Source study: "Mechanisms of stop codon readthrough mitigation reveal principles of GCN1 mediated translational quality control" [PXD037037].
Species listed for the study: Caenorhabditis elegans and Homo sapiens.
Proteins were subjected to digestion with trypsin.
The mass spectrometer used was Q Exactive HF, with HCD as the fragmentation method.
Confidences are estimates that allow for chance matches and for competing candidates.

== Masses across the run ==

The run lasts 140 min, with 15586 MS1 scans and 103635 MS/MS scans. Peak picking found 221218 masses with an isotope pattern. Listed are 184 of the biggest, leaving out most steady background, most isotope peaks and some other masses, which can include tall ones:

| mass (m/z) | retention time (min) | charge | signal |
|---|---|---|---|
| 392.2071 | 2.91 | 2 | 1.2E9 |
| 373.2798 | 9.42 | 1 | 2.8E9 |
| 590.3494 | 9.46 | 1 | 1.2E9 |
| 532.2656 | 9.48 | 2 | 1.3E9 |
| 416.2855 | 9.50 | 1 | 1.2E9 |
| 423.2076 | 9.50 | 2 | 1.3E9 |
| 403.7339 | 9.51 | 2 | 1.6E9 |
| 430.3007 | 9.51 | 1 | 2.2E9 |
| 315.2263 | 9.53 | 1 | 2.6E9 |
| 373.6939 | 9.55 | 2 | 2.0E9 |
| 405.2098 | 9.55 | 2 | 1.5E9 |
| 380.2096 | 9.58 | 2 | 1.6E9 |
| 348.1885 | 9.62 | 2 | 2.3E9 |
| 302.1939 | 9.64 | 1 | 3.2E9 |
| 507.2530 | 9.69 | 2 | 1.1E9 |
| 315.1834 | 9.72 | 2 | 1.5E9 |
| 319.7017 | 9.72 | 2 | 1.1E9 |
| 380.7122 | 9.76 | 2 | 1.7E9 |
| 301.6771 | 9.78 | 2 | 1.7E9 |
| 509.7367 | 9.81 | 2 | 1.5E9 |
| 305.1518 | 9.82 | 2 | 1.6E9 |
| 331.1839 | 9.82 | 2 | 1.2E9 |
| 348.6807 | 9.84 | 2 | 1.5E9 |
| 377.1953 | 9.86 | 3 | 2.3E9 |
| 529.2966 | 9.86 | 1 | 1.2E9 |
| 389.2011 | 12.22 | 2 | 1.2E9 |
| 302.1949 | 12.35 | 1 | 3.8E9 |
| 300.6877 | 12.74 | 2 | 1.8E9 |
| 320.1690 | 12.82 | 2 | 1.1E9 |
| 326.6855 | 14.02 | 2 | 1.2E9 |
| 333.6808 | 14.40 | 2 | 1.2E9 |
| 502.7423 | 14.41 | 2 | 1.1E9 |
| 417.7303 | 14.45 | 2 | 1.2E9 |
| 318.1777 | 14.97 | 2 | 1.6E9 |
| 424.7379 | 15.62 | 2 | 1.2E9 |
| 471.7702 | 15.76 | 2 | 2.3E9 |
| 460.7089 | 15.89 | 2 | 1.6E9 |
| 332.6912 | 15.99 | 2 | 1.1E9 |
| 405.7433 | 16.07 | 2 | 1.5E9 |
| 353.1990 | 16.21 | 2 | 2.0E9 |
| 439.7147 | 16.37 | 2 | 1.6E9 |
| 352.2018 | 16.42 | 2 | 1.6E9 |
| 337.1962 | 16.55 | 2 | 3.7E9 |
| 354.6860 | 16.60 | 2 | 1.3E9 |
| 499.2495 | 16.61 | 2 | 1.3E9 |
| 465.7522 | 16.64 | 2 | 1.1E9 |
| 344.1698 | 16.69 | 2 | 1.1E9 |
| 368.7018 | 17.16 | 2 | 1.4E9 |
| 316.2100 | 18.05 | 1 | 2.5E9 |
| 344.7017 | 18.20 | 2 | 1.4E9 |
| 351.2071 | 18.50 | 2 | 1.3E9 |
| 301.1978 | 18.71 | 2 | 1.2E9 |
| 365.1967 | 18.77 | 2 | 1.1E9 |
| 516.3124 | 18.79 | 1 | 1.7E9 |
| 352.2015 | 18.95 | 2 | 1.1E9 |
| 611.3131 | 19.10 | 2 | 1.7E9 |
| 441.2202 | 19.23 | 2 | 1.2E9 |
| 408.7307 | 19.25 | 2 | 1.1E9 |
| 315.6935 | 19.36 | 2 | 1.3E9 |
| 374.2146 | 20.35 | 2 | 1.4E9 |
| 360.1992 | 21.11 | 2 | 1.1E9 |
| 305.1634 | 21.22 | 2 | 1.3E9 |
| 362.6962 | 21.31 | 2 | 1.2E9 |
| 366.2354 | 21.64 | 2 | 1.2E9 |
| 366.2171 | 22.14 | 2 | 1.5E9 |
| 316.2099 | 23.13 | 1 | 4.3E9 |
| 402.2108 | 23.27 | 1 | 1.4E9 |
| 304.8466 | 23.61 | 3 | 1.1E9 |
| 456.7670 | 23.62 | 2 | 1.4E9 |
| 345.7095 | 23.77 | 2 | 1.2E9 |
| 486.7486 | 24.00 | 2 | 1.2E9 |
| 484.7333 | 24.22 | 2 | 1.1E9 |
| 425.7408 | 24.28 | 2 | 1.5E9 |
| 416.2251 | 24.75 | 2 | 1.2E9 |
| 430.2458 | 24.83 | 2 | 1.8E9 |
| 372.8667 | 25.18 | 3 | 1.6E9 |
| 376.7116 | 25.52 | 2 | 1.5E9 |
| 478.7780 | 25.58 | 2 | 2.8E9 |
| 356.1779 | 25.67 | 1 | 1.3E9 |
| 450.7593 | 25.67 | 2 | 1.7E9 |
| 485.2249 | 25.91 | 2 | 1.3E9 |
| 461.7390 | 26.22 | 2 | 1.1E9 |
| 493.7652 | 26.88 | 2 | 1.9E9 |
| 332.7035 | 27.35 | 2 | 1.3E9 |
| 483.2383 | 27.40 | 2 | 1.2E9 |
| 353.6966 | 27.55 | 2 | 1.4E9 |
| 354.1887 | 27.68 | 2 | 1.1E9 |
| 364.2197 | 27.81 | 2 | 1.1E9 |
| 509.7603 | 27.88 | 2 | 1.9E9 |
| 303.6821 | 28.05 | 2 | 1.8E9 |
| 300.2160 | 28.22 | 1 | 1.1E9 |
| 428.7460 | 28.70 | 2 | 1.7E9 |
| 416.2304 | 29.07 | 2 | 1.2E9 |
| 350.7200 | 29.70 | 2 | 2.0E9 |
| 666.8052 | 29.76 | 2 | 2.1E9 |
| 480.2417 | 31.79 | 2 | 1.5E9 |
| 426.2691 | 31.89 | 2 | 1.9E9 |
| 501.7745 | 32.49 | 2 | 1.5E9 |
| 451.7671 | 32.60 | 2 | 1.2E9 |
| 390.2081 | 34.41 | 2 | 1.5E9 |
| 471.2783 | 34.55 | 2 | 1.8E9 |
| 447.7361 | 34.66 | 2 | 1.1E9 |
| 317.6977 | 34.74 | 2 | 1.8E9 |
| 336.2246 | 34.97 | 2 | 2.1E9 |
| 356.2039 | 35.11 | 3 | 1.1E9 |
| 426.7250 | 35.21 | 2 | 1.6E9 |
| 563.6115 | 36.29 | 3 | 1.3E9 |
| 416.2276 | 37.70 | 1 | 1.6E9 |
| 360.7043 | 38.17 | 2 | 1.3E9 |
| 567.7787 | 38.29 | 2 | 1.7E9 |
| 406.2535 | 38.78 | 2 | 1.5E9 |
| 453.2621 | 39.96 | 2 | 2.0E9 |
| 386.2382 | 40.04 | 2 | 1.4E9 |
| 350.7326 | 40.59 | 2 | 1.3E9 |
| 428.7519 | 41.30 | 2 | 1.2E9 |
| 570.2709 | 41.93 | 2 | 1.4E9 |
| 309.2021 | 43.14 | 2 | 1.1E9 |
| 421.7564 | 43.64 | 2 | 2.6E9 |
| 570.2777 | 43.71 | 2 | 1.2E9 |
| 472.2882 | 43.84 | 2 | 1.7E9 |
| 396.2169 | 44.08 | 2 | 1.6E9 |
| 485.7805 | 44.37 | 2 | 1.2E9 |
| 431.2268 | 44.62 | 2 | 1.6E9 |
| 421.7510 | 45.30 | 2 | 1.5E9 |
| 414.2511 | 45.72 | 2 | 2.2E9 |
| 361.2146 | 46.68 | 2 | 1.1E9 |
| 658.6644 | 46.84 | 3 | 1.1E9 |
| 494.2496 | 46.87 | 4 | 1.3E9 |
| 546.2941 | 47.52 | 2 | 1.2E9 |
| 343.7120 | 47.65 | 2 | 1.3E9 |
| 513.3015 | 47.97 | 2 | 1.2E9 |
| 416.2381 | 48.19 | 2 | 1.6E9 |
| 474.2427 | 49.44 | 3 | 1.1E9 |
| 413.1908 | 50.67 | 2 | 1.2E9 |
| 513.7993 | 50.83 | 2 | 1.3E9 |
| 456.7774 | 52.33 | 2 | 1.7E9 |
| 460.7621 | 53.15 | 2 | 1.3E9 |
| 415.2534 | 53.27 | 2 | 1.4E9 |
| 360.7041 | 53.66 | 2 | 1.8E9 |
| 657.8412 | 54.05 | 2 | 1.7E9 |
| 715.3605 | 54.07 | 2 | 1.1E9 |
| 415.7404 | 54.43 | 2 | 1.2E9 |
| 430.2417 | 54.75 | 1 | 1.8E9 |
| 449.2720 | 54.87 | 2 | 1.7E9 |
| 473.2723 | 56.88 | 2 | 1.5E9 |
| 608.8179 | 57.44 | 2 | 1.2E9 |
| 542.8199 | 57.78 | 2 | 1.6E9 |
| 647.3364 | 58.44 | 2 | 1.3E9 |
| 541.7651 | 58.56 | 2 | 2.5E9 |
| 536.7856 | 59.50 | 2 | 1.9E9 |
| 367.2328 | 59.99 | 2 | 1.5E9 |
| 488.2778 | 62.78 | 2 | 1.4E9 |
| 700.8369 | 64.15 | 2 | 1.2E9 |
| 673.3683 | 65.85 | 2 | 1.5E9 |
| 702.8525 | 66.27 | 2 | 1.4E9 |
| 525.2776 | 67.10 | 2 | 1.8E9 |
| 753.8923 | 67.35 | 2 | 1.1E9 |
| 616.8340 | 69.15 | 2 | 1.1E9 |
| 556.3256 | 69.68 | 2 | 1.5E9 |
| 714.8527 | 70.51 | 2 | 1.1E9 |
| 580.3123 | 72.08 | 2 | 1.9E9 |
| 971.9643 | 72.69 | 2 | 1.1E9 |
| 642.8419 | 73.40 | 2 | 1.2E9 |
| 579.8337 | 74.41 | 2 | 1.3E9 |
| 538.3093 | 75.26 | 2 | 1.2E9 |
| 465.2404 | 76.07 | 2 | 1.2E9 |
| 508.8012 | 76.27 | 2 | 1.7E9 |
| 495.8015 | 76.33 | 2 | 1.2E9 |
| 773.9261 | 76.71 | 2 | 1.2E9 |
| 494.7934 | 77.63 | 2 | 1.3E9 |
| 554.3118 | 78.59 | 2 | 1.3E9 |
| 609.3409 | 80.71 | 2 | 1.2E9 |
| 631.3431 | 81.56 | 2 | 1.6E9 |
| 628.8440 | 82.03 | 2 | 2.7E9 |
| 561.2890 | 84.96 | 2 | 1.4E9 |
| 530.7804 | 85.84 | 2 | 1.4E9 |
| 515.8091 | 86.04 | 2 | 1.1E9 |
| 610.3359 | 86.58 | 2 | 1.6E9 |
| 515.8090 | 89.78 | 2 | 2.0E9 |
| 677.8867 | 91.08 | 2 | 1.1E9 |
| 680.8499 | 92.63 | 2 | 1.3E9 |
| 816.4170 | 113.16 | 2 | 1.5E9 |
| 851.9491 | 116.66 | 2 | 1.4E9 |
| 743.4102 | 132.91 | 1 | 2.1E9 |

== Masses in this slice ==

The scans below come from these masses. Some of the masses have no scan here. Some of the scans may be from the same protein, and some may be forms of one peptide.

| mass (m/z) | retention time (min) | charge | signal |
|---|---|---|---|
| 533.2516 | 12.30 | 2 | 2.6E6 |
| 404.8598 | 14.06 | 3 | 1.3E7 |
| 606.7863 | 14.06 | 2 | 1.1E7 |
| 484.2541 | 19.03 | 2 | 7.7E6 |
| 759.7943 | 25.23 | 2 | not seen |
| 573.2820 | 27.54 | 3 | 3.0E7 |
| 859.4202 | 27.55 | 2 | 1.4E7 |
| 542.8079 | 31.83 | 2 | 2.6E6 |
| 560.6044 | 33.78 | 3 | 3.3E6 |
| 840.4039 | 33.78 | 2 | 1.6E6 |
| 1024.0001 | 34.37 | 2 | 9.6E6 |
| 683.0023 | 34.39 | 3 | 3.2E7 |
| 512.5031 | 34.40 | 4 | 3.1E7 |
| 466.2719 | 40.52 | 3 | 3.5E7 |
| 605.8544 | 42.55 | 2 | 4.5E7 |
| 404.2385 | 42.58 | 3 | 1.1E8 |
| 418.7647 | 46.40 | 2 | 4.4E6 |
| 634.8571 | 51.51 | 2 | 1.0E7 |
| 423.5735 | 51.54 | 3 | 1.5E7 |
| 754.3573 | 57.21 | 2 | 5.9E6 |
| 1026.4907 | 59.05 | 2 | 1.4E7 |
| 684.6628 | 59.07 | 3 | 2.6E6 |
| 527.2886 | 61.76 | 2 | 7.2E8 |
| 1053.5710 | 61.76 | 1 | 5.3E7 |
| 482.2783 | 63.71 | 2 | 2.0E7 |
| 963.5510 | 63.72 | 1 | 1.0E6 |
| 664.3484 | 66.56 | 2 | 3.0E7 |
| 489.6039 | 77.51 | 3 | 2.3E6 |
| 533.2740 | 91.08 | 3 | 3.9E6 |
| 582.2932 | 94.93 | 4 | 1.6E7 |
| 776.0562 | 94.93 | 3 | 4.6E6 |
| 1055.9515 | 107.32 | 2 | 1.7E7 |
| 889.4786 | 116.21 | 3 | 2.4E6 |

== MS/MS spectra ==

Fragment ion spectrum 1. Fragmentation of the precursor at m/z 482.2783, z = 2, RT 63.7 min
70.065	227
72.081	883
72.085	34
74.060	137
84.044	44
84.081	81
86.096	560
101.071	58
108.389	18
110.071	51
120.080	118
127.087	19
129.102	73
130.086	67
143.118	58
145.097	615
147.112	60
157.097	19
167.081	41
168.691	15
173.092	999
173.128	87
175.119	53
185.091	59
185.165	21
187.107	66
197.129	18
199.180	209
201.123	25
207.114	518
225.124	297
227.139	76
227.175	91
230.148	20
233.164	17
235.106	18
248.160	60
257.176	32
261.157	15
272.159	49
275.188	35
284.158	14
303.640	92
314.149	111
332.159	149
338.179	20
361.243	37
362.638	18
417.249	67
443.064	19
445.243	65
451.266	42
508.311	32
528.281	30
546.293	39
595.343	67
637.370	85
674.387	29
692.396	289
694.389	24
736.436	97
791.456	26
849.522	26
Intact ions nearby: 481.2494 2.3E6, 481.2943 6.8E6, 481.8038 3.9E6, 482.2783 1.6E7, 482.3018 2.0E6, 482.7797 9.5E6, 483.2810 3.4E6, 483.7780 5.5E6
Best hit: TAVPSFLTK (very strong)
Source protein: UAP56-interacting factor (FYTTD1, Q96QD9, Homo sapiens)
Matched peaks: 70.065 is imm. P | 72.081 is imm. V | 74.060 is a1 | 84.081 is imm. K-NH3 | 86.096 is imm. L/I | 120.080 is imm. F | 129.102 is y1-H2O | 130.086 is y1-NH3 | 145.097 is a2 | 147.112 is y1 | 157.097 is internal PS-CO | 167.081 is internal PS-H2O | 173.092 is b2 | 185.091 is internal PS | 197.129 is internal VP | 207.114 is internal SF-CO | 230.148 is y2-H2O | 233.164 is internal FL-CO | 235.106 is internal SF | 248.160 is y2 | 261.157 is internal FL | 272.159 is b3 | 284.158 is internal VPS | 314.149 is internal PSF-H2O | 332.159 is internal PSF | 361.243 is y3 | 445.243 is internal PSFL | 508.311 is y4 | 546.293 is internal PSFLT | 595.343 is y5 | 674.387 is y6-H2O | 692.396 is y6

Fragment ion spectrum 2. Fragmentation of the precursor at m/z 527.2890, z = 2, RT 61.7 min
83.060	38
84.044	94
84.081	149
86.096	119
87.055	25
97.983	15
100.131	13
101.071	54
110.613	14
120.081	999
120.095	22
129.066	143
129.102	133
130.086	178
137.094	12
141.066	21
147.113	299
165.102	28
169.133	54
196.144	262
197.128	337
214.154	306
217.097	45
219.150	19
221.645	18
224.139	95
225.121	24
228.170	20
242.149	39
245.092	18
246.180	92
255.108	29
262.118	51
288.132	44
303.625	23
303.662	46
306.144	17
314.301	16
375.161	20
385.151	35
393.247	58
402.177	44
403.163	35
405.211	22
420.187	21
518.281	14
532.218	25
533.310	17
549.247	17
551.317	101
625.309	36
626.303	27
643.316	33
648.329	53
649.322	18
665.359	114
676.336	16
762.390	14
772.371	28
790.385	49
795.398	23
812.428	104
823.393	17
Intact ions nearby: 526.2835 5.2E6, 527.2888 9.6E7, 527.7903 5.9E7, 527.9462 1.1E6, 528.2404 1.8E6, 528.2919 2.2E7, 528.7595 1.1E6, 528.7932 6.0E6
Best hit: QIFNGTFVK (very strong)
Source protein: Large ribosomal subunit protein uL30 (RPL7, P18124, Homo sapiens)
Matched peaks: 84.044 is imm. Q-NH3 | 84.081 is imm. K-NH3 | 86.096 is imm. L/I | 87.055 is imm. N | 101.071 is a1 | 120.081 is imm. F | 129.102 is y1-H2O | 130.086 is y1-NH3 | 147.113 is y1 | 214.154 is a2 | 224.139 is b2-H2O | 225.121 is b2-NH3 | 228.170 is y2-H2O | 242.149 is b2 | 246.180 is y2 | 262.118 is internal FN | 288.132 is internal GTF-H2O | 306.144 is internal GTF | 393.247 is y3 | 405.211 is internal GTFV | 420.187 is internal FNGT | 518.281 is p-H2O++ | 533.310 is y5-H2O | 551.317 is y5 | 643.316 is b6-H2O | 648.329 is y6-NH3 | 665.359 is y6 | 790.385 is b7-H2O | 795.398 is y7-NH3 | 812.428 is y7

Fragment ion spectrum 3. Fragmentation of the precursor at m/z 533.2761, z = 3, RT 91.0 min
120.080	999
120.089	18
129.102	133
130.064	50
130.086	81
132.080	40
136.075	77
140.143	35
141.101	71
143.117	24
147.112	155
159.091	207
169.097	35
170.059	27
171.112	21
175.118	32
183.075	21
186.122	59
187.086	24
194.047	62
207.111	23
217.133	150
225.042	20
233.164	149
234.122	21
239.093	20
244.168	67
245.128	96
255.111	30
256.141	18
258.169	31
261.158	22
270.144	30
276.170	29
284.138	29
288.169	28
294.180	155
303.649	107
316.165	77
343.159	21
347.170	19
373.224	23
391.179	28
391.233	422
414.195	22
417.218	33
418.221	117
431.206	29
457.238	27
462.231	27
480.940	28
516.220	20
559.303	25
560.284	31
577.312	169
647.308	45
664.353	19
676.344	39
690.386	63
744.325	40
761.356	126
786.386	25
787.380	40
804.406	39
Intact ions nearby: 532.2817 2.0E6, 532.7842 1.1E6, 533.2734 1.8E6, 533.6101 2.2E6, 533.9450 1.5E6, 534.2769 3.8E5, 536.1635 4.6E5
Best hit: FK[Carbamidomethyl]EANNFLWPFK (weak) / [Carbamidomethyl]-FKEANNFLWPFK (very weak)
Positional isomers that this scan does not fully resolve.
Source protein: Large ribosomal subunit protein uL30 (RPL7, P18124, Homo sapiens), if the peptide is right
Matched peaks (best match): 120.080 is imm. F | 129.102 is y1-H2O | 130.086 is y1-NH3 | 147.112 is y1 | 159.091 is imm. W | 217.133 is internal PF-CO | 233.164 is internal FL-CO | 245.128 is internal PF | 261.158 is internal FL | 276.170 is y2-H2O | 284.138 is internal WP | 294.180 is y2 | 316.165 is b2-NH3 | 373.224 is y3-H2O | 391.233 is y3 | 431.206 is internal WPF | 462.231 is b3 | 559.303 is y4-H2O | 560.284 is y4-NH3 | 577.312 is y4 | 647.308 is b5 | 744.325 is b6-NH3 | 761.356 is b6

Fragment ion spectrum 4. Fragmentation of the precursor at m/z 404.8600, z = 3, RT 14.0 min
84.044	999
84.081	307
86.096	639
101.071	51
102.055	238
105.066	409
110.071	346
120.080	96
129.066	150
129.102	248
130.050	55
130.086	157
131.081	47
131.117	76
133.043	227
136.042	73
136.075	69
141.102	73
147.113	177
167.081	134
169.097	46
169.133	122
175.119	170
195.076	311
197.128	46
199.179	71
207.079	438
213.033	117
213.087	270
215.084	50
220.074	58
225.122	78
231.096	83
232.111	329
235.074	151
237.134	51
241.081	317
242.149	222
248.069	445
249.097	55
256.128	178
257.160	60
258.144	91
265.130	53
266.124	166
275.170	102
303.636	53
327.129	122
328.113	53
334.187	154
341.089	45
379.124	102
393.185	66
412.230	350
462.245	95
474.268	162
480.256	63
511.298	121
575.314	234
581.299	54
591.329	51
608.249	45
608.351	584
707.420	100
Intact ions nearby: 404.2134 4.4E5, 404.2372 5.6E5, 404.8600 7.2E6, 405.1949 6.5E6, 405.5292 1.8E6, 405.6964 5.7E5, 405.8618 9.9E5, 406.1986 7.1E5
Best hit: EESC[Carbamidomethyl]VPVHQK (very strong)
Source protein: A-kinase anchor protein 1, mitochondrial (AKAP1, Q92667, Homo sapiens)
Matched peaks: 84.044 is imm. E-H2O | 84.081 is imm. K-NH3 | 101.071 is imm. Q | 102.055 is a1 | 110.071 is imm. H | 129.102 is y1-H2O | 130.086 is y1-NH3 | 133.043 is imm. C(cam) | 147.113 is y1 | 231.096 is a2 | 241.081 is b2-H2O | 257.160 is y2-H2O | 258.144 is y2-NH3 | 275.170 is y2 | 328.113 is b3-H2O | 334.187 is internal PVH | 412.230 is y3 | 462.245 is internal PVHQ | 511.298 is y4 | 591.329 is y5-NH3 | 608.351 is y5 | 707.420 is y6

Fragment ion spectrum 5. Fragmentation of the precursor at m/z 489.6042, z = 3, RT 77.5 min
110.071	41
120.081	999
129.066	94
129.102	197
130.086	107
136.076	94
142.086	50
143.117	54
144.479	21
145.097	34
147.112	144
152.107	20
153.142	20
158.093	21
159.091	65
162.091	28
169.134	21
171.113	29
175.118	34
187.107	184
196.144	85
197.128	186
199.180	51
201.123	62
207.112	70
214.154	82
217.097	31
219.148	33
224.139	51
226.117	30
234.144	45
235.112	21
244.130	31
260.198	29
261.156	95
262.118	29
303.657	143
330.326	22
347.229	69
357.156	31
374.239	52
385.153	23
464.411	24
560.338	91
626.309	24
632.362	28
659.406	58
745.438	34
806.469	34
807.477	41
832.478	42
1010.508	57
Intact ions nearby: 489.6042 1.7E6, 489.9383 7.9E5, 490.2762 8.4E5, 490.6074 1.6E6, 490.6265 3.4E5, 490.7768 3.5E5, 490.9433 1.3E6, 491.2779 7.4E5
Against scan 2, this peptide measures about 413.23 Da heavier. The peaks in common include that scan's y1. Shifted by that mass: scan 2's y2 to 659.406 (y5 here), y3 to 806.469 (y6 here).
Best hit: QIFNGTFVK[Carboxymethyl]LNK (moderate)
Source protein: Large ribosomal subunit protein uL30 (RPL7, P18124, Homo sapiens), if the peptide is right
Matched peaks: 120.081 is imm. F | 129.102 is y1-H2O | 130.086 is y1-NH3 | 147.112 is y1 | 214.154 is a2 | 224.139 is b2-H2O | 244.130 is y2-NH3 | 261.156 is y2 | 262.118 is internal FN | 374.239 is y3 | 560.338 is y4 | 659.406 is y5 | 806.469 is y6

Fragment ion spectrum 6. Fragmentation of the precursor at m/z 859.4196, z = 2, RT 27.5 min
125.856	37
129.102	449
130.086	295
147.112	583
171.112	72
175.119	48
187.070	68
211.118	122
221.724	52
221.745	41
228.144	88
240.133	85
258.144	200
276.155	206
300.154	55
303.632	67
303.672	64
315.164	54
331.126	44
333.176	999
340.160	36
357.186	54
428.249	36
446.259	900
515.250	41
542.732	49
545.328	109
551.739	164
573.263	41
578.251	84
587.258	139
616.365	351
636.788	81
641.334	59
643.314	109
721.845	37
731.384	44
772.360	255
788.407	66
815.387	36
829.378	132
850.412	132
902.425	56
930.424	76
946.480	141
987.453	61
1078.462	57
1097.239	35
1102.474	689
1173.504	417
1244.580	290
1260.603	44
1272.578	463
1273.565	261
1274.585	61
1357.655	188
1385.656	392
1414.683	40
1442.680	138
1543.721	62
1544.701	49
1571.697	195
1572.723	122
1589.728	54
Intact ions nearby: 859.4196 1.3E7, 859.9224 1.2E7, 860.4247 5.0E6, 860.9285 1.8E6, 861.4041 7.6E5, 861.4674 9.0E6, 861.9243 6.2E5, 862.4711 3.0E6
Best hit: ARETGGAEGTGDAVLGEK (very strong)
Source protein: A-kinase anchor protein 1, mitochondrial (AKAP1, Q92667, Homo sapiens)
Matched peaks: 129.102 is y1-H2O | 130.086 is y1-NH3 | 147.112 is y1 | 171.112 is internal AV | 187.070 is internal EG | 211.118 is b2-NH3 | 228.144 is b2 | 258.144 is y2-H2O | 276.155 is y2 | 300.154 is internal LGE | 315.164 is y3-H2O | 331.126 is internal GTGD | 333.176 is y3 | 340.160 is b3-NH3 | 357.186 is b3 | 428.249 is y4-H2O | 446.259 is y4 | 515.250 is b5 | 542.732 is b12-H2O++ | 545.328 is y5 | 551.739 is b12++ | 578.251 is b13-H2O++ | 587.258 is b13++ | 616.365 is y6 | 636.788 is b14++ | 643.314 is b7 | 721.845 is b16++ | 731.384 is y7 | 772.360 is b8 | 788.407 is y8 | 815.387 is y17-NH3++ | 829.378 is b9 | 850.412 is p-H2O++ | 902.425 is a10 | 930.424 is b10 | 946.480 is y10 | 987.453 is b11 | 1102.474 is b12 | 1173.504 is b13 | 1244.580 is a14 | 1260.603 is y14 | 1272.578 is b14 | 1385.656 is b15 | 1414.683 is a16 | 1442.680 is b16

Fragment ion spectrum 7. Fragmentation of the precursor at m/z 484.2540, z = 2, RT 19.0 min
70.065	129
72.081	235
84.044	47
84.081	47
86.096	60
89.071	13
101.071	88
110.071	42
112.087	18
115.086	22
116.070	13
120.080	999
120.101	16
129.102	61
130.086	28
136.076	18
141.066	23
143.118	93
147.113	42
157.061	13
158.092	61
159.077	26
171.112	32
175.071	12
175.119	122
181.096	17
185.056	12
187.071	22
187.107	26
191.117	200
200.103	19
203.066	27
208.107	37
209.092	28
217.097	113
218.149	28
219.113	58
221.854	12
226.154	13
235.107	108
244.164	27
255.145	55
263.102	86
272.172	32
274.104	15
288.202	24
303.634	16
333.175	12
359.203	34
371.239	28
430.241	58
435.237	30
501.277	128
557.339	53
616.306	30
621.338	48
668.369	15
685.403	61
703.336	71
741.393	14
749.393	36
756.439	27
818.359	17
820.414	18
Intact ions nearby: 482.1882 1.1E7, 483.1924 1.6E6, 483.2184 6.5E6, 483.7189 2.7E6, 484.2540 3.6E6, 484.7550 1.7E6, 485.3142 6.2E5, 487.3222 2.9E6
Best hit: FAQK[Carboxymethyl]M[Oxidation]LR (moderate)
Source protein: Large ribosomal subunit protein uL30 (RPL7, P18124, Homo sapiens), if the peptide is right
Matched peaks: 84.044 is imm. Q-NH3 | 86.096 is imm. L/I | 101.071 is imm. Q | 112.087 is imm. R-NH3 | 120.080 is imm. F | 158.092 is y1-NH3 | 175.119 is y1 | 191.117 is a2 | 200.103 is internal AQ | 219.113 is b2 | 288.202 is y2 | 371.239 is y3-CH4SO | 435.237 is y3 | 557.339 is y4-CH4SO | 616.306 is b5-CH4SO | 621.338 is y4 | 685.403 is y5-CH4SO | 749.393 is y5 | 756.439 is y6-CH4SO

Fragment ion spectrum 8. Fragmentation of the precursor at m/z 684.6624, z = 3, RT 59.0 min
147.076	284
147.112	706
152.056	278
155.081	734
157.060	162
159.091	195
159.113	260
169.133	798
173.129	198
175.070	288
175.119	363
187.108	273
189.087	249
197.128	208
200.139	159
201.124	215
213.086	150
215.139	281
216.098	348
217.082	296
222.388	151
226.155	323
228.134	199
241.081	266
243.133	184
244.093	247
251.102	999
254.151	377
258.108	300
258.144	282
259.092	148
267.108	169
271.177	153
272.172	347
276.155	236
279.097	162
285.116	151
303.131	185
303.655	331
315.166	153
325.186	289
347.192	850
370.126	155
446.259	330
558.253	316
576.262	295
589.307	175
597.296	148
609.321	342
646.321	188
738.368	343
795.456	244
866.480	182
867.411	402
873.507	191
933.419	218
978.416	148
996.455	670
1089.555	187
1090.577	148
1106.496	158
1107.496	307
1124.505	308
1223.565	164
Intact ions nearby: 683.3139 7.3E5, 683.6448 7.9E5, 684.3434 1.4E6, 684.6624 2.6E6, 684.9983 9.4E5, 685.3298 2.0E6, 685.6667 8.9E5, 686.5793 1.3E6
Best hit: SSSSQVVGPVQEEEYVAEK (very strong)
Source protein: A-kinase anchor protein 1, mitochondrial (AKAP1, Q92667, Homo sapiens)
Matched peaks: 147.076 is a2 | 147.112 is y1 | 157.060 is b2-H2O | 175.070 is b2 | 244.093 is b3-H2O | 254.151 is internal VGP | 258.144 is y2-H2O | 276.155 is y2 | 285.116 is internal SSQ-H2O | 303.131 is internal SSQ | 315.166 is internal SQV | 325.186 is internal PVQ | 347.192 is y3 | 446.259 is y4 | 558.253 is b6-H2O | 576.262 is b6 | 609.321 is y5 | 738.368 is y6 | 867.411 is y7 | 996.455 is y8 | 1106.496 is y9-H2O | 1107.496 is y9-NH3 | 1124.505 is y9 | 1223.565 is y10

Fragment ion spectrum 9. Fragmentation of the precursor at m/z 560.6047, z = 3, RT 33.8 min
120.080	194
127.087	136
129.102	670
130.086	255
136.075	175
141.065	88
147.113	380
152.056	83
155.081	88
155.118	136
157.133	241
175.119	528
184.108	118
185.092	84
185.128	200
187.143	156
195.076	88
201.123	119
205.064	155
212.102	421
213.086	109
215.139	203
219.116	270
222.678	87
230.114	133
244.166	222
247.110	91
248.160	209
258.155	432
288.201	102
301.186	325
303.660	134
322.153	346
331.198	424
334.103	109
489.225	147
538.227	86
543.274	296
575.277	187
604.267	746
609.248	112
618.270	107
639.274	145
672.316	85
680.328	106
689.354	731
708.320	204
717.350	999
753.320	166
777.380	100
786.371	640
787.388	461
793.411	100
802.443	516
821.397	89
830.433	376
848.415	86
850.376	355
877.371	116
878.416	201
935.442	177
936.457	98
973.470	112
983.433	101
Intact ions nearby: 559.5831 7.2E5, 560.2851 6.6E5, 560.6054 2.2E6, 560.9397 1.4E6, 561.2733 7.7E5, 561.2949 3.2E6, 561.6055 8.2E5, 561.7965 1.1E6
Best hit: RSESSGILPNTTDM[Oxidation]R (very strong)
Source protein: A-kinase anchor protein 1, mitochondrial (AKAP1, Q92667, Homo sapiens)
Matched peaks: 175.119 is y1 | 258.155 is y2-CH4SO | 322.153 is y2 | 538.227 is y4 | 575.277 is y5-CH4SO | 604.267 is b6 | 639.274 is y5 | 689.354 is a7 | 717.350 is b7 | 753.320 is y6 | 786.371 is y7-CH4SO | 802.443 is a8 | 830.433 is b8 | 850.376 is y7

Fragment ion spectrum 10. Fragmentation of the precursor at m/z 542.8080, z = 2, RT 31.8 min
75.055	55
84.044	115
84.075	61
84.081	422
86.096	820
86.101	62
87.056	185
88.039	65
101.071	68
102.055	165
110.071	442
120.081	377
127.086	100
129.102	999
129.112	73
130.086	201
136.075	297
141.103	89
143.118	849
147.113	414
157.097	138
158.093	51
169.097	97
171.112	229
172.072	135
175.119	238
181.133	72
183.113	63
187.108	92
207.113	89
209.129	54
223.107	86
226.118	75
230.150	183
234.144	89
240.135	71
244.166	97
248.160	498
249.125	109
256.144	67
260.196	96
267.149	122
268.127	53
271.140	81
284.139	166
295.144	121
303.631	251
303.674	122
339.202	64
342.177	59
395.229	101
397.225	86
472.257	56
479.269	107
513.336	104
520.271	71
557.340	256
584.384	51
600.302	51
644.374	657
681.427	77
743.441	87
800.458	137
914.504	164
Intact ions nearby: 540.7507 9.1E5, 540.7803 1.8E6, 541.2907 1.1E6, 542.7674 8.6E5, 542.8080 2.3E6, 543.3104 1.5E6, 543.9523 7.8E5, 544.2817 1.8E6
Best hit: GINGVSPK[Carboxymethyl]VR (moderate)
Source protein: Large ribosomal subunit protein uL30 (RPL7, P18124, Homo sapiens), if the peptide is right
Matched peaks: 86.096 is imm. L/I | 87.056 is imm. N | 129.112 is imm. R | 143.118 is a2 | 158.093 is y1-NH3 | 171.112 is b2 | 175.119 is y1 | 268.127 is b3-NH3 | 271.140 is internal NGV | 342.177 is b4 | 557.340 is y4 | 644.374 is y5 | 743.441 is y6 | 800.458 is y7 | 914.504 is y8

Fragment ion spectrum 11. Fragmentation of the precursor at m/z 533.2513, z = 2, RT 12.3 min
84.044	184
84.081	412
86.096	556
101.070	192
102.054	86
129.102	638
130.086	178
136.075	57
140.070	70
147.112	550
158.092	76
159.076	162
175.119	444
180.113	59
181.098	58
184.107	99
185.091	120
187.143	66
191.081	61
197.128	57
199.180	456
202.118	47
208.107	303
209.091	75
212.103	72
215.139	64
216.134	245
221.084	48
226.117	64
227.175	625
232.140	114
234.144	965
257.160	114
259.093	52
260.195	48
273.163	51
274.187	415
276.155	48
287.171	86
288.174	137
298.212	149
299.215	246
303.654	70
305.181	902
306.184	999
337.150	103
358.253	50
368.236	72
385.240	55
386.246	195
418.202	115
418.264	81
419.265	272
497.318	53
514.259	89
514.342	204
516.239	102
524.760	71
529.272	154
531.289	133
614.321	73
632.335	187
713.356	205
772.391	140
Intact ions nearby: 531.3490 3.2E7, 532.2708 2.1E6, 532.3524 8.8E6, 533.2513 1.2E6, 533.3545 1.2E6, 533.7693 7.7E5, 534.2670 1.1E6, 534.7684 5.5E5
Best hit: QTGM[Oxidation]TLNER (very strong)
Source protein: UAP56-interacting factor (FYTTD1, Q96QD9, Homo sapiens)
Matched peaks: 84.044 is imm. E-H2O | 86.096 is imm. L/I | 101.070 is a1 | 102.054 is imm. E | 158.092 is y1-NH3 | 175.119 is y1 | 202.118 is a2 | 212.103 is b2-H2O | 418.202 is y3 | 514.259 is y4-NH3 | 531.289 is y4 | 614.321 is y5-H2O | 632.335 is y5 | 772.391 is y7-CH4SO

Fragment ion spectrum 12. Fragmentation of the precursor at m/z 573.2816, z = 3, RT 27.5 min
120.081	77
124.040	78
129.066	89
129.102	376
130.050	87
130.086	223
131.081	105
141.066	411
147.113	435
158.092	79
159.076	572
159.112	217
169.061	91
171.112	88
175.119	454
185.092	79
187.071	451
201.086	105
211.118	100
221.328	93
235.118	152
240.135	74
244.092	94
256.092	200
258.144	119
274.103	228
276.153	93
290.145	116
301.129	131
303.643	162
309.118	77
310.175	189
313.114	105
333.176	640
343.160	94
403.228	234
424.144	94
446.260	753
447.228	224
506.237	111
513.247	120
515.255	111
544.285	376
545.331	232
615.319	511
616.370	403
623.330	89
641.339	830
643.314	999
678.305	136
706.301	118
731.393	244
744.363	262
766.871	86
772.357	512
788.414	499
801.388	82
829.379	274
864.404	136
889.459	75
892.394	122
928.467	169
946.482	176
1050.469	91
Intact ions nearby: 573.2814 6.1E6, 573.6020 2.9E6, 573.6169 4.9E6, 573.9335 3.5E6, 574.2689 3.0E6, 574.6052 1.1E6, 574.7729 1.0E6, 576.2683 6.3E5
Same neutral mass as scan 6, in a different charge state and at about the same time. The peaks in common include scan 6's y2, y3, y4, y5, y6, y7, y8 and y10.
Best hit: ARETGGAEGTGDAVLGEK (very strong)
Source protein: A-kinase anchor protein 1, mitochondrial (AKAP1, Q92667, Homo sapiens)
Matched peaks: 129.066 is internal GA | 129.102 is y1-H2O | 130.086 is y1-NH3 | 131.081 is internal TG-CO | 141.066 is internal TG-H2O | 147.113 is y1 | 159.076 is internal TG | 169.061 is internal EG-H2O | 171.112 is internal AV | 187.071 is internal EG | 201.086 is internal AE | 211.118 is b2-NH3 | 244.092 is internal GDA | 256.092 is internal TGD-H2O | 258.144 is y2-H2O | 274.103 is internal TGD | 276.153 is y2 | 333.176 is y3 | 343.160 is internal GDAV | 446.260 is y4 | 515.255 is b5 | 545.331 is y5 | 615.319 is a7 | 616.370 is y6 | 643.314 is b7 | 731.393 is y7 | 744.363 is a8 | 772.357 is b8 | 788.414 is y8 | 801.388 is a9 | 829.379 is b9 | 889.459 is y9 | 928.467 is y10-H2O | 946.482 is y10

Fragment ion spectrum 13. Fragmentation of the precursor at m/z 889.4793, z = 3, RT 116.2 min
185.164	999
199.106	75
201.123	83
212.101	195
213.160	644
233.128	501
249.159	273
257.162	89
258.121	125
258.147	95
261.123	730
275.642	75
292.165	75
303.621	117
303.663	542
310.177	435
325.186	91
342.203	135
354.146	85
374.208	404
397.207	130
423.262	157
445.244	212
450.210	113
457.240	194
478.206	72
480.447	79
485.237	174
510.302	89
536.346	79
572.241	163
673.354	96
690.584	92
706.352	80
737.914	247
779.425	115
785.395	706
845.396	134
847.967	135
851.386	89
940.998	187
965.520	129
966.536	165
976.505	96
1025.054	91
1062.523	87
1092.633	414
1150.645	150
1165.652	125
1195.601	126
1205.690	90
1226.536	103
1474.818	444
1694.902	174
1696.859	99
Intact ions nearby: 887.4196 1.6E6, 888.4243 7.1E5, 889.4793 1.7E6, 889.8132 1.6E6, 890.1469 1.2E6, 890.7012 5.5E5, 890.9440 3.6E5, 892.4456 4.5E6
Best hit: IVEPYIAWGYPNLK[Carbamidomethyl]SVNELIYK (strong)
Source protein: Large ribosomal subunit protein uL30 (RPL7, P18124, Homo sapiens)
Matched peaks: 185.164 is a2 | 213.160 is b2 | 292.165 is y2-H2O | 310.177 is y2 | 325.186 is internal PNL | 342.203 is b3 | 374.208 is internal PYI | 423.262 is y3 | 445.244 is internal PYIA | 478.206 is internal AWGY | 510.302 is internal PNLK[Carbamidomethyl] | 536.346 is y4 | 737.914 is y12++ | 779.425 is y6 | 847.967 is y14++ | 940.998 is y15++ | 965.520 is y8 | 976.505 is y16++ | 1150.645 is y9 | 1474.818 is y12 | 1694.902 is y14

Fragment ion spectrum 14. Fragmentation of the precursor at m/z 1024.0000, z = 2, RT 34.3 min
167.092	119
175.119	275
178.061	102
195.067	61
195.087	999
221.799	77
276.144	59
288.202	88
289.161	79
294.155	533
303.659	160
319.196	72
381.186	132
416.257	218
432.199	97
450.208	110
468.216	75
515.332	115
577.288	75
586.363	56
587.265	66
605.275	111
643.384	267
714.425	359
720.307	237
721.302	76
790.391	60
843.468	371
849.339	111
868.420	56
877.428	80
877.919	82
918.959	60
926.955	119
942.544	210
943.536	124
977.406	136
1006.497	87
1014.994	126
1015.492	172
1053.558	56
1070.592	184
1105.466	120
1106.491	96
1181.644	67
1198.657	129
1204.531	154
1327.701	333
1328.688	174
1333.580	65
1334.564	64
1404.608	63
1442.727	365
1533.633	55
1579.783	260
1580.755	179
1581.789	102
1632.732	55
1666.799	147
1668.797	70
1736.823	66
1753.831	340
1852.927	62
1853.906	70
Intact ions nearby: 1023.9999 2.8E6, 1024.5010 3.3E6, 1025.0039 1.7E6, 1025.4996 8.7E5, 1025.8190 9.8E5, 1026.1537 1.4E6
Best hit: GHVSSHDEQQVEAGAVQLR (very strong)
Source protein: A-kinase anchor protein 1, mitochondrial (AKAP1, Q92667, Homo sapiens)
Matched peaks: 167.092 is a2 | 175.119 is y1 | 195.087 is b2 | 276.144 is b3-H2O | 288.202 is y2 | 294.155 is b3 | 381.186 is b4 | 416.257 is y3 | 450.208 is b5-H2O | 468.216 is b5 | 515.332 is y4 | 586.363 is y5 | 587.265 is b6-H2O | 605.275 is b6 | 643.384 is y6 | 714.425 is y7 | 720.307 is b7 | 790.391 is y14++ | 843.468 is y8 | 849.339 is b8 | 868.420 is y16-H2O++ | 877.428 is y16++ | 926.955 is y17++ | 942.544 is y9 | 977.406 is b9 | 1014.994 is p-H2O++ | 1015.492 is p-NH3++ | 1053.558 is y10-NH3 | 1070.592 is y10 | 1105.466 is b10 | 1181.644 is y11-NH3 | 1198.657 is y11 | 1204.531 is b11 | 1327.701 is y12 | 1333.580 is b12 | 1404.608 is b13 | 1442.727 is y13 | 1579.783 is y14 | 1666.799 is y15 | 1736.823 is y16-NH3 | 1753.831 is y16 | 1852.927 is y17

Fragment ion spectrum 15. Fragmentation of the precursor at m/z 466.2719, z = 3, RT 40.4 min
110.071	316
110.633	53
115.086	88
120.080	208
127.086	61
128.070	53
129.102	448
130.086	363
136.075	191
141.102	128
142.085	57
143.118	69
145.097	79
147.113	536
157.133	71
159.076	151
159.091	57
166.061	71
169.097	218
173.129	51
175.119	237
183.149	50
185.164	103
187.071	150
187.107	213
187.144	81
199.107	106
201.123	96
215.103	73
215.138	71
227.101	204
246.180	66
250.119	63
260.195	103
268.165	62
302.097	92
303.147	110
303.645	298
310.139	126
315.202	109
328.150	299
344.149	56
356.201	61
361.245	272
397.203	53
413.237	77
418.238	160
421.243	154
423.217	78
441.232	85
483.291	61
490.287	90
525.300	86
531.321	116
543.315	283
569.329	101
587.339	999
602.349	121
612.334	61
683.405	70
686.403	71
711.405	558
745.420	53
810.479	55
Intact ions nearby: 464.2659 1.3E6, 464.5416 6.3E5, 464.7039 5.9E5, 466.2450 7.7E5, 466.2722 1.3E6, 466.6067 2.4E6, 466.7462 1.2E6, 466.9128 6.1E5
Best hit: K[Carboxymethyl]KEVPAVPETLK (moderate)
Source protein: Large ribosomal subunit protein uL30 (RPL7, P18124, Homo sapiens), if the peptide is right
Matched peaks: 129.102 is y1-H2O | 130.086 is y1-NH3 | 147.113 is y1 | 260.195 is y2 | 268.165 is internal VPA | 310.139 is internal PET-H2O | 315.202 is b2 | 328.150 is internal PET | 356.201 is b6++ | 361.245 is y3 | 441.232 is internal PETL | 490.287 is y4 | 525.300 is b4-H2O | 543.315 is b4 | 569.329 is y5-H2O | 587.339 is y5 | 683.405 is a6 | 686.403 is y6 | 711.405 is b6 | 810.479 is b7

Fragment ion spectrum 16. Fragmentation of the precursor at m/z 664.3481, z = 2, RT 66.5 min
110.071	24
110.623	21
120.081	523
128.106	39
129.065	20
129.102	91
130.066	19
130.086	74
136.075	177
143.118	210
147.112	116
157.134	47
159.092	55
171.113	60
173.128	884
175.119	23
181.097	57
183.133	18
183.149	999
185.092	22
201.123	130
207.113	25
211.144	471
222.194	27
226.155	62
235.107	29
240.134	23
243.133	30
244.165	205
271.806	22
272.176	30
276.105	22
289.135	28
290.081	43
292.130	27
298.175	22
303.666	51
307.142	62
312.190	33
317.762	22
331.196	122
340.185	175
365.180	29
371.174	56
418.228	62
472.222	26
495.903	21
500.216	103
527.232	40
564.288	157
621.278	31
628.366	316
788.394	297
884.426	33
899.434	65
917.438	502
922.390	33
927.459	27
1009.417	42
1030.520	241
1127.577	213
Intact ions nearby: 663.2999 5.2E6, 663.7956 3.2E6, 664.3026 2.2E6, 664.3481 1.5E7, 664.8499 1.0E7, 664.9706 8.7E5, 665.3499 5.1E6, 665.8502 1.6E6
Best hit: SIPLEC[Carbamidomethyl]PLSSPK (very strong)
Source protein: A-kinase anchor protein 1, mitochondrial (AKAP1, Q92667, Homo sapiens)
Matched peaks: 129.102 is y1-H2O | 130.086 is y1-NH3 | 147.112 is y1 | 173.128 is a2 | 183.149 is internal IP-CO | 185.092 is internal SP | 201.123 is b2 | 211.144 is internal IP | 226.155 is y2-H2O | 243.133 is internal LE | 244.165 is y2 | 290.081 is internal EC[Carbamidomethyl] | 298.175 is b3 | 331.196 is y3 | 340.185 is internal PLE | 371.174 is internal C[Carbamidomethyl]PL | 418.228 is y4 | 500.216 is internal PLEC[Carbamidomethyl] | 564.288 is y10++ | 628.366 is y6 | 788.394 is y7 | 899.434 is y8-H2O | 917.438 is y8 | 1030.520 is y9 | 1127.577 is y10

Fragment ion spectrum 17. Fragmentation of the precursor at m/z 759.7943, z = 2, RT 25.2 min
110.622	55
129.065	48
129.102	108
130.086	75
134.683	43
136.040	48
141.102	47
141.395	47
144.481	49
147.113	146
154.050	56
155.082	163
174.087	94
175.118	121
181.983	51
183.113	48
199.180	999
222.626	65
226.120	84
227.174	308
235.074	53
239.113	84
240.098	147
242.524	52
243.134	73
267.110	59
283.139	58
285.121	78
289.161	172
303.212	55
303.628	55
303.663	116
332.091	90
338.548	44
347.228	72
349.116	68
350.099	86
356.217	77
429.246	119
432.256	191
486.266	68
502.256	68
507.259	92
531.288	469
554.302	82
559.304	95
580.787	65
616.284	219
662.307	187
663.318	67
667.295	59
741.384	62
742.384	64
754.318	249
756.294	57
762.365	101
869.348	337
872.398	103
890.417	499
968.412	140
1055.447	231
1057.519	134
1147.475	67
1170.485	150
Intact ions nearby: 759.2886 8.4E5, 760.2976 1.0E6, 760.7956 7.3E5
Best hit: NSM[Oxidation]DSVDSC[Carbamidomethyl]C[Carbamidomethyl]SLK (very strong)
Source protein: A-kinase anchor protein 1, mitochondrial (AKAP1, Q92667, Homo sapiens)
Matched peaks: 129.102 is y1-H2O | 130.086 is y1-NH3 | 147.113 is y1 | 174.087 is a2 | 285.121 is b3-CH4SO | 332.091 is b3-NH3 | 347.228 is y3 | 349.116 is b3 | 350.099 is internal SM[Oxidation]D | 507.259 is y4 | 667.295 is y5 | 754.318 is y6 | 869.348 is y7 | 968.412 is y8 | 1055.447 is y9 | 1170.485 is y10

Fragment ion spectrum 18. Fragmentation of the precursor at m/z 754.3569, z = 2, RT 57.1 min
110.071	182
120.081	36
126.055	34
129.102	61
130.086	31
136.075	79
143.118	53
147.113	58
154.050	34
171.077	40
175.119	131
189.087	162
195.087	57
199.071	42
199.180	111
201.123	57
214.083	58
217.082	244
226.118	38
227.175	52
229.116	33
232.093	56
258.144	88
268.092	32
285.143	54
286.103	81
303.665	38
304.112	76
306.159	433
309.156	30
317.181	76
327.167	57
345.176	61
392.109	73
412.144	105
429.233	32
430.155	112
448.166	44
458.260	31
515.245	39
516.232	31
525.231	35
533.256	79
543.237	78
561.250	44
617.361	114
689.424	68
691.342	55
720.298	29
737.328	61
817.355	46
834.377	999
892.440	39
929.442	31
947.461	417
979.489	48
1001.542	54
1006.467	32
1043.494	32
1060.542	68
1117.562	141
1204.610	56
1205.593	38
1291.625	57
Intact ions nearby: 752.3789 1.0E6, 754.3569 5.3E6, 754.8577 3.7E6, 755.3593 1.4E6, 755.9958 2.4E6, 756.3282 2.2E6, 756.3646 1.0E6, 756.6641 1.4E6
Best hit: SESSGILPNTTDMR (very strong)
Source protein: A-kinase anchor protein 1, mitochondrial (AKAP1, Q92667, Homo sapiens)
Matched peaks: 175.119 is y1 | 189.087 is a2 | 199.071 is b2-H2O | 199.180 is internal IL-CO | 214.083 is internal SSG-H2O | 217.082 is b2 | 227.175 is internal IL | 232.093 is internal SSG | 258.144 is internal SGI | 286.103 is b3-H2O | 304.112 is b3 | 306.159 is y2 | 345.176 is internal SSGI | 430.155 is b5-H2O | 448.166 is b5 | 533.256 is a6 | 543.237 is b6-H2O | 561.250 is b6 | 720.298 is y6-NH3 | 737.328 is y6 | 817.355 is y7-NH3 | 834.377 is y7 | 929.442 is y8-H2O | 947.461 is y8 | 1060.542 is y9 | 1117.562 is y10 | 1291.625 is y12

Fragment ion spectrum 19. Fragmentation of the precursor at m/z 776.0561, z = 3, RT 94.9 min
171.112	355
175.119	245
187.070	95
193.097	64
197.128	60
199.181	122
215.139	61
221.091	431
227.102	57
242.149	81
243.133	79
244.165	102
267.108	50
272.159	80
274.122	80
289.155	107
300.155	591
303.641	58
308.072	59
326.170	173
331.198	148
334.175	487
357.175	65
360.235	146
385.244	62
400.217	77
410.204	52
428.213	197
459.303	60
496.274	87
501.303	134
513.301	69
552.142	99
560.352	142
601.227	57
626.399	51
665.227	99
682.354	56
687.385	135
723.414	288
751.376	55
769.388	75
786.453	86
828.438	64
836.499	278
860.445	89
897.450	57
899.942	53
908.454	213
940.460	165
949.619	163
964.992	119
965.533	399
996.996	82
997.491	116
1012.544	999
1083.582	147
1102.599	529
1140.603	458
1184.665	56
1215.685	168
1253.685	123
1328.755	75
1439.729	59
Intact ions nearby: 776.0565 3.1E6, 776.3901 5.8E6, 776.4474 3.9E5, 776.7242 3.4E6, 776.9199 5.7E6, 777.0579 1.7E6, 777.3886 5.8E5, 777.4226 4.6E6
Best hit: YGIIC[Carbamidomethyl]M[Oxidation]EDLIHEIYTVGKR (very strong)
Source protein: Large ribosomal subunit protein uL30 (RPL7, P18124, Homo sapiens)
Matched peaks: 175.119 is y1 | 193.097 is a2 | 221.091 is b2 | 334.175 is b3 | 360.235 is y3 | 459.303 is y4 | 552.142 is internal C[Carbamidomethyl]M[Oxidation]ED | 560.352 is y5 | 723.414 is y6 | 828.438 is y14-CH4SO++ | 836.499 is y7 | 860.445 is y14++ | 908.454 is y15-CH4SO++ | 940.460 is y15++ | 964.992 is y16-CH4SO++ | 965.533 is y8 | 996.996 is y16++ | 997.491 is y16++ iso1 | 1102.599 is y9 | 1215.685 is y10 | 1328.755 is y11
Probable co-eluting peptide: IGELGAPEVWGLSPK (2+, m/z 776.92): 171.112 is b2 | 244.165 is y2 | 300.155 is b3 | 331.198 is y3 | 501.303 is y5 | 687.385 is y6 | 786.453 is y7 | 1012.544 is y9 | 1083.582 is y10 | 1140.603 is y11 | 1253.685 is y12

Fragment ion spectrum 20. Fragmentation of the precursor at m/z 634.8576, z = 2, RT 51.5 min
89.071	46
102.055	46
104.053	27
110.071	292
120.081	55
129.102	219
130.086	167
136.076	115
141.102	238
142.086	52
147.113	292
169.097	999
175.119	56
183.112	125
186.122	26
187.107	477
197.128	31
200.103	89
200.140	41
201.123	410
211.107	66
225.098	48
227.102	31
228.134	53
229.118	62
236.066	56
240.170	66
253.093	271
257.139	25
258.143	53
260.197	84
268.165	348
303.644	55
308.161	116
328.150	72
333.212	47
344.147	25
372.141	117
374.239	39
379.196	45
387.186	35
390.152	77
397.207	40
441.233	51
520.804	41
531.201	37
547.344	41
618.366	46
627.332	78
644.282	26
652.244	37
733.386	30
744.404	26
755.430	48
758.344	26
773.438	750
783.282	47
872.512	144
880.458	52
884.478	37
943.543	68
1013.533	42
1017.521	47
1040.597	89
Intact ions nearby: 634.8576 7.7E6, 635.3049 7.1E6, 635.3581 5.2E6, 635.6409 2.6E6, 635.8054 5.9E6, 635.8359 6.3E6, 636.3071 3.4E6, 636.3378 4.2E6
Best hit: EVPAVPETLK[Carboxymethyl]K (moderate)
Source protein: Large ribosomal subunit protein uL30 (RPL7, P18124, Homo sapiens), if the peptide is right
Matched peaks: 102.055 is a1 | 129.102 is y1-H2O | 130.086 is y1-NH3 | 147.113 is y1 | 201.123 is a2 | 211.107 is b2-H2O | 229.118 is b2 | 268.165 is internal VPA | 308.161 is b3-H2O | 328.150 is internal PET | 333.212 is y2 | 379.196 is b4-H2O | 397.207 is b4 | 441.233 is internal PETL | 520.804 is y9++ | 547.344 is y4 | 627.332 is internal PETLK[Carboxymethyl] | 755.430 is y6-H2O | 773.438 is y6 | 872.512 is y7 | 943.543 is y8 | 1040.597 is y9

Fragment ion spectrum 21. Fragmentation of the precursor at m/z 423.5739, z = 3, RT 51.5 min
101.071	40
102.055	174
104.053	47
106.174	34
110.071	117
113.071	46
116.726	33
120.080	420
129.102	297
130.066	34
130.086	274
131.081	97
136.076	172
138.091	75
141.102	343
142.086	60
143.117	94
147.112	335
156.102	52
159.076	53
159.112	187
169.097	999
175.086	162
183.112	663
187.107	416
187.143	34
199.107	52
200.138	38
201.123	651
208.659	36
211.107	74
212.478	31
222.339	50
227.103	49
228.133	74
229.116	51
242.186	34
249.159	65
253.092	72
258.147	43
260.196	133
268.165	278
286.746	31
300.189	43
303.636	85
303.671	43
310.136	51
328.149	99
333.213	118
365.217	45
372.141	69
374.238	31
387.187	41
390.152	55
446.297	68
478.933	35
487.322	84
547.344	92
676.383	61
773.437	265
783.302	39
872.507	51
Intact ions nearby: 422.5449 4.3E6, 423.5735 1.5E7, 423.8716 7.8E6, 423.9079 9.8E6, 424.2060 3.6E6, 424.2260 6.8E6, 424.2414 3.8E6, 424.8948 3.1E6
Best hit: EVPAVPETLK[Carboxymethyl]K (moderate)
Source protein: Large ribosomal subunit protein uL30 (RPL7, P18124, Homo sapiens), if the peptide is right
Matched peaks: 102.055 is a1 | 129.102 is y1-H2O | 130.086 is y1-NH3 | 147.112 is y1 | 201.123 is a2 | 211.107 is b2-H2O | 229.116 is b2 | 268.165 is internal VPA | 310.136 is internal PET-H2O | 328.149 is internal PET | 333.213 is y2 | 365.217 is internal PAVP | 446.297 is y3 | 547.344 is y4 | 676.383 is y5 | 773.437 is y6 | 872.507 is y7

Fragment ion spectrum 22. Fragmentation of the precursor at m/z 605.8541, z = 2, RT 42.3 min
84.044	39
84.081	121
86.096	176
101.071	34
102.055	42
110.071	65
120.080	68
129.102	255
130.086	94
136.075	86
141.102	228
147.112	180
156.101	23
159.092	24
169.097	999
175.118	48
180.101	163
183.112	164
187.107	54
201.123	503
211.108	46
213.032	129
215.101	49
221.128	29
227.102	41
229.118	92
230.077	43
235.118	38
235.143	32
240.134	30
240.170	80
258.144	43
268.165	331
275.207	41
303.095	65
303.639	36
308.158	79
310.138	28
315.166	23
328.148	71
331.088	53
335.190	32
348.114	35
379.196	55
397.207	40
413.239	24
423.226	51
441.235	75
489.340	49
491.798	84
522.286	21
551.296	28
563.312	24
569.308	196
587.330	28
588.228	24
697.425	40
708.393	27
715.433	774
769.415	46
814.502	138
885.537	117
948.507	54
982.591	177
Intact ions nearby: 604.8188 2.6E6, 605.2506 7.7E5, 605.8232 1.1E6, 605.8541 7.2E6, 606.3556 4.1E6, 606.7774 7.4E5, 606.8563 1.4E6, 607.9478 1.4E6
Best hit: EVPAVPETLKK (very strong)
Source protein: Large ribosomal subunit protein uL30 (RPL7, P18124, Homo sapiens)
Matched peaks: 84.044 is imm. E-H2O | 84.081 is imm. K-NH3 | 86.096 is imm. L/I | 102.055 is a1 | 129.102 is y1-H2O | 130.086 is y1-NH3 | 147.112 is y1 | 201.123 is a2 | 211.108 is b2-H2O | 229.118 is b2 | 268.165 is internal VPA | 275.207 is y2 | 308.158 is b3-H2O | 310.138 is internal PET-H2O | 328.148 is internal PET | 379.196 is b4-H2O | 397.207 is b4 | 441.235 is internal PETL | 489.340 is y4 | 491.798 is y9++ | 697.425 is y6-H2O | 715.433 is y6 | 814.502 is y7 | 885.537 is y8 | 982.591 is y9

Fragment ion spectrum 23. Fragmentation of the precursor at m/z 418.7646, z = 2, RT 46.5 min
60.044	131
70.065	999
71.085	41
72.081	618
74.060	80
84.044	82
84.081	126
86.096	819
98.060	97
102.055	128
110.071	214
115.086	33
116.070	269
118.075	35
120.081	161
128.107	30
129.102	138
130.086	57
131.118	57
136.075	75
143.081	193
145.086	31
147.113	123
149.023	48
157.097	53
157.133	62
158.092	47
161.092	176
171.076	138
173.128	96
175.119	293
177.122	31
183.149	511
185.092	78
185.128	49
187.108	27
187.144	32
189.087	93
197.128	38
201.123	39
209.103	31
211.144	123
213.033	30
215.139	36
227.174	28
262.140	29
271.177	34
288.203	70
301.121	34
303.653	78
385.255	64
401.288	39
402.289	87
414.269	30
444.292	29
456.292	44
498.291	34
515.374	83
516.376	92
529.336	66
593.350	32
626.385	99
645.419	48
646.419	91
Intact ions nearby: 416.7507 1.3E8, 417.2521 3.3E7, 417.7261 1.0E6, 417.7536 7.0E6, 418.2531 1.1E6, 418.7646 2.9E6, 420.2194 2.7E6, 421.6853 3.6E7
Best hit: unidentified

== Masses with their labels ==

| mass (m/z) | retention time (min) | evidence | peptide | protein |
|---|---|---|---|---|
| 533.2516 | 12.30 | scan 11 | QTGM[Oxidation]TLNER | FYTTD1 |
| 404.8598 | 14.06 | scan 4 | EESC[Carbamidomethyl]VPVHQK | AKAP1 |
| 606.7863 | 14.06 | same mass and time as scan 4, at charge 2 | EESC[Carbamidomethyl]VPVHQK | AKAP1 |
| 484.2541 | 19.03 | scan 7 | FAQK[Carboxymethyl]M[Oxidation]LR (uncertain) | RPL7, if the peptide is right |
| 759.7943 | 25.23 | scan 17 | NSM[Oxidation]DSVDSC[Carbamidomethyl]C[Carbamidomethyl]SLK | AKAP1 |
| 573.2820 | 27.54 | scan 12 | ARETGGAEGTGDAVLGEK | AKAP1 |
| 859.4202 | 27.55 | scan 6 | ARETGGAEGTGDAVLGEK | AKAP1 |
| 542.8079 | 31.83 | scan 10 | GINGVSPK[Carboxymethyl]VR (uncertain) | RPL7, if the peptide is right |
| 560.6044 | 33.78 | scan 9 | RSESSGILPNTTDM[Oxidation]R | AKAP1 |
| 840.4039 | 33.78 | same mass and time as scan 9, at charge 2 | RSESSGILPNTTDM[Oxidation]R | AKAP1 |
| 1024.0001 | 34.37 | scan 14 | GHVSSHDEQQVEAGAVQLR | AKAP1 |
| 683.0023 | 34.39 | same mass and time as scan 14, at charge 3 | GHVSSHDEQQVEAGAVQLR | AKAP1 |
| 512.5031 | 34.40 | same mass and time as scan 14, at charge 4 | GHVSSHDEQQVEAGAVQLR | AKAP1 |
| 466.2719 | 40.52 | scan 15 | K[Carboxymethyl]KEVPAVPETLK (uncertain) | RPL7, if the peptide is right |
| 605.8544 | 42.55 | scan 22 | EVPAVPETLKK | RPL7 |
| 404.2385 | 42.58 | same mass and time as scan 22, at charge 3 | EVPAVPETLKK | RPL7 |
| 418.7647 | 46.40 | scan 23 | unlabelled | - |
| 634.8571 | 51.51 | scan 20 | EVPAVPETLK[Carboxymethyl]K (uncertain) | RPL7, if the peptide is right |
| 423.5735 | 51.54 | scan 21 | EVPAVPETLK[Carboxymethyl]K (uncertain) | RPL7, if the peptide is right |
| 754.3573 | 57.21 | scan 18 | SESSGILPNTTDMR | AKAP1 |
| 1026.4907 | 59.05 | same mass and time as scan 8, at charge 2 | SSSSQVVGPVQEEEYVAEK | AKAP1 |
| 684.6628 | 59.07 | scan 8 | SSSSQVVGPVQEEEYVAEK | AKAP1 |
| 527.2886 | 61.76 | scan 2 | QIFNGTFVK | RPL7 |
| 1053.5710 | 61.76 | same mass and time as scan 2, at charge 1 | QIFNGTFVK | RPL7 |
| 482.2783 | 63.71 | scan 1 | TAVPSFLTK | FYTTD1 |
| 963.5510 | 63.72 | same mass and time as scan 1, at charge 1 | TAVPSFLTK | FYTTD1 |
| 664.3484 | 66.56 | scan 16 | SIPLEC[Carbamidomethyl]PLSSPK | AKAP1 |
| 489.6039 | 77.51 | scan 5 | QIFNGTFVK[Carboxymethyl]LNK (uncertain) | RPL7, if the peptide is right |
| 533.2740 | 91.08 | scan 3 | FK[Carbamidomethyl]EANNFLWPFK (uncertain) | RPL7, if the peptide is right |
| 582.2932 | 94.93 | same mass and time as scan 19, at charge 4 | YGIIC[Carbamidomethyl]M[Oxidation]EDLIHEIYTVGKR | RPL7 |
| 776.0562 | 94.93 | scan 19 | YGIIC[Carbamidomethyl]M[Oxidation]EDLIHEIYTVGKR | RPL7 |
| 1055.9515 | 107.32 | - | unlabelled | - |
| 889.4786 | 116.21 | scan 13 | IVEPYIAWGYPNLK[Carbamidomethyl]SVNELIYK | RPL7 |

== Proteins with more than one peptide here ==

- Scans 1 and 11: 2 peptides of UAP56-interacting factor (FYTTD1, Q96QD9, Homo sapiens). These scans cover residues 253-261 and 286-294 of its 318 residues.
- Scans 2, 13, 19 and 22: 4 peptides of Large ribosomal subunit protein uL30 (RPL7, P18124, Homo sapiens). These scans cover residues 10-20, 116-124, 135-156 and 182-200 of its 248 residues. Scans 3, 5, 7, 10, 15, 20 and 21 may belong here too.
- Scans 4, 6, 8, 9, 12, 14, 16, 17 and 18: 8 peptides of A-kinase anchor protein 1, mitochondrial (AKAP1, Q92667, Homo sapiens). These scans cover residues 31-49, 104-118, 142-153, 196-213, 248-266, 386-395 and 576-588 of its 903 residues.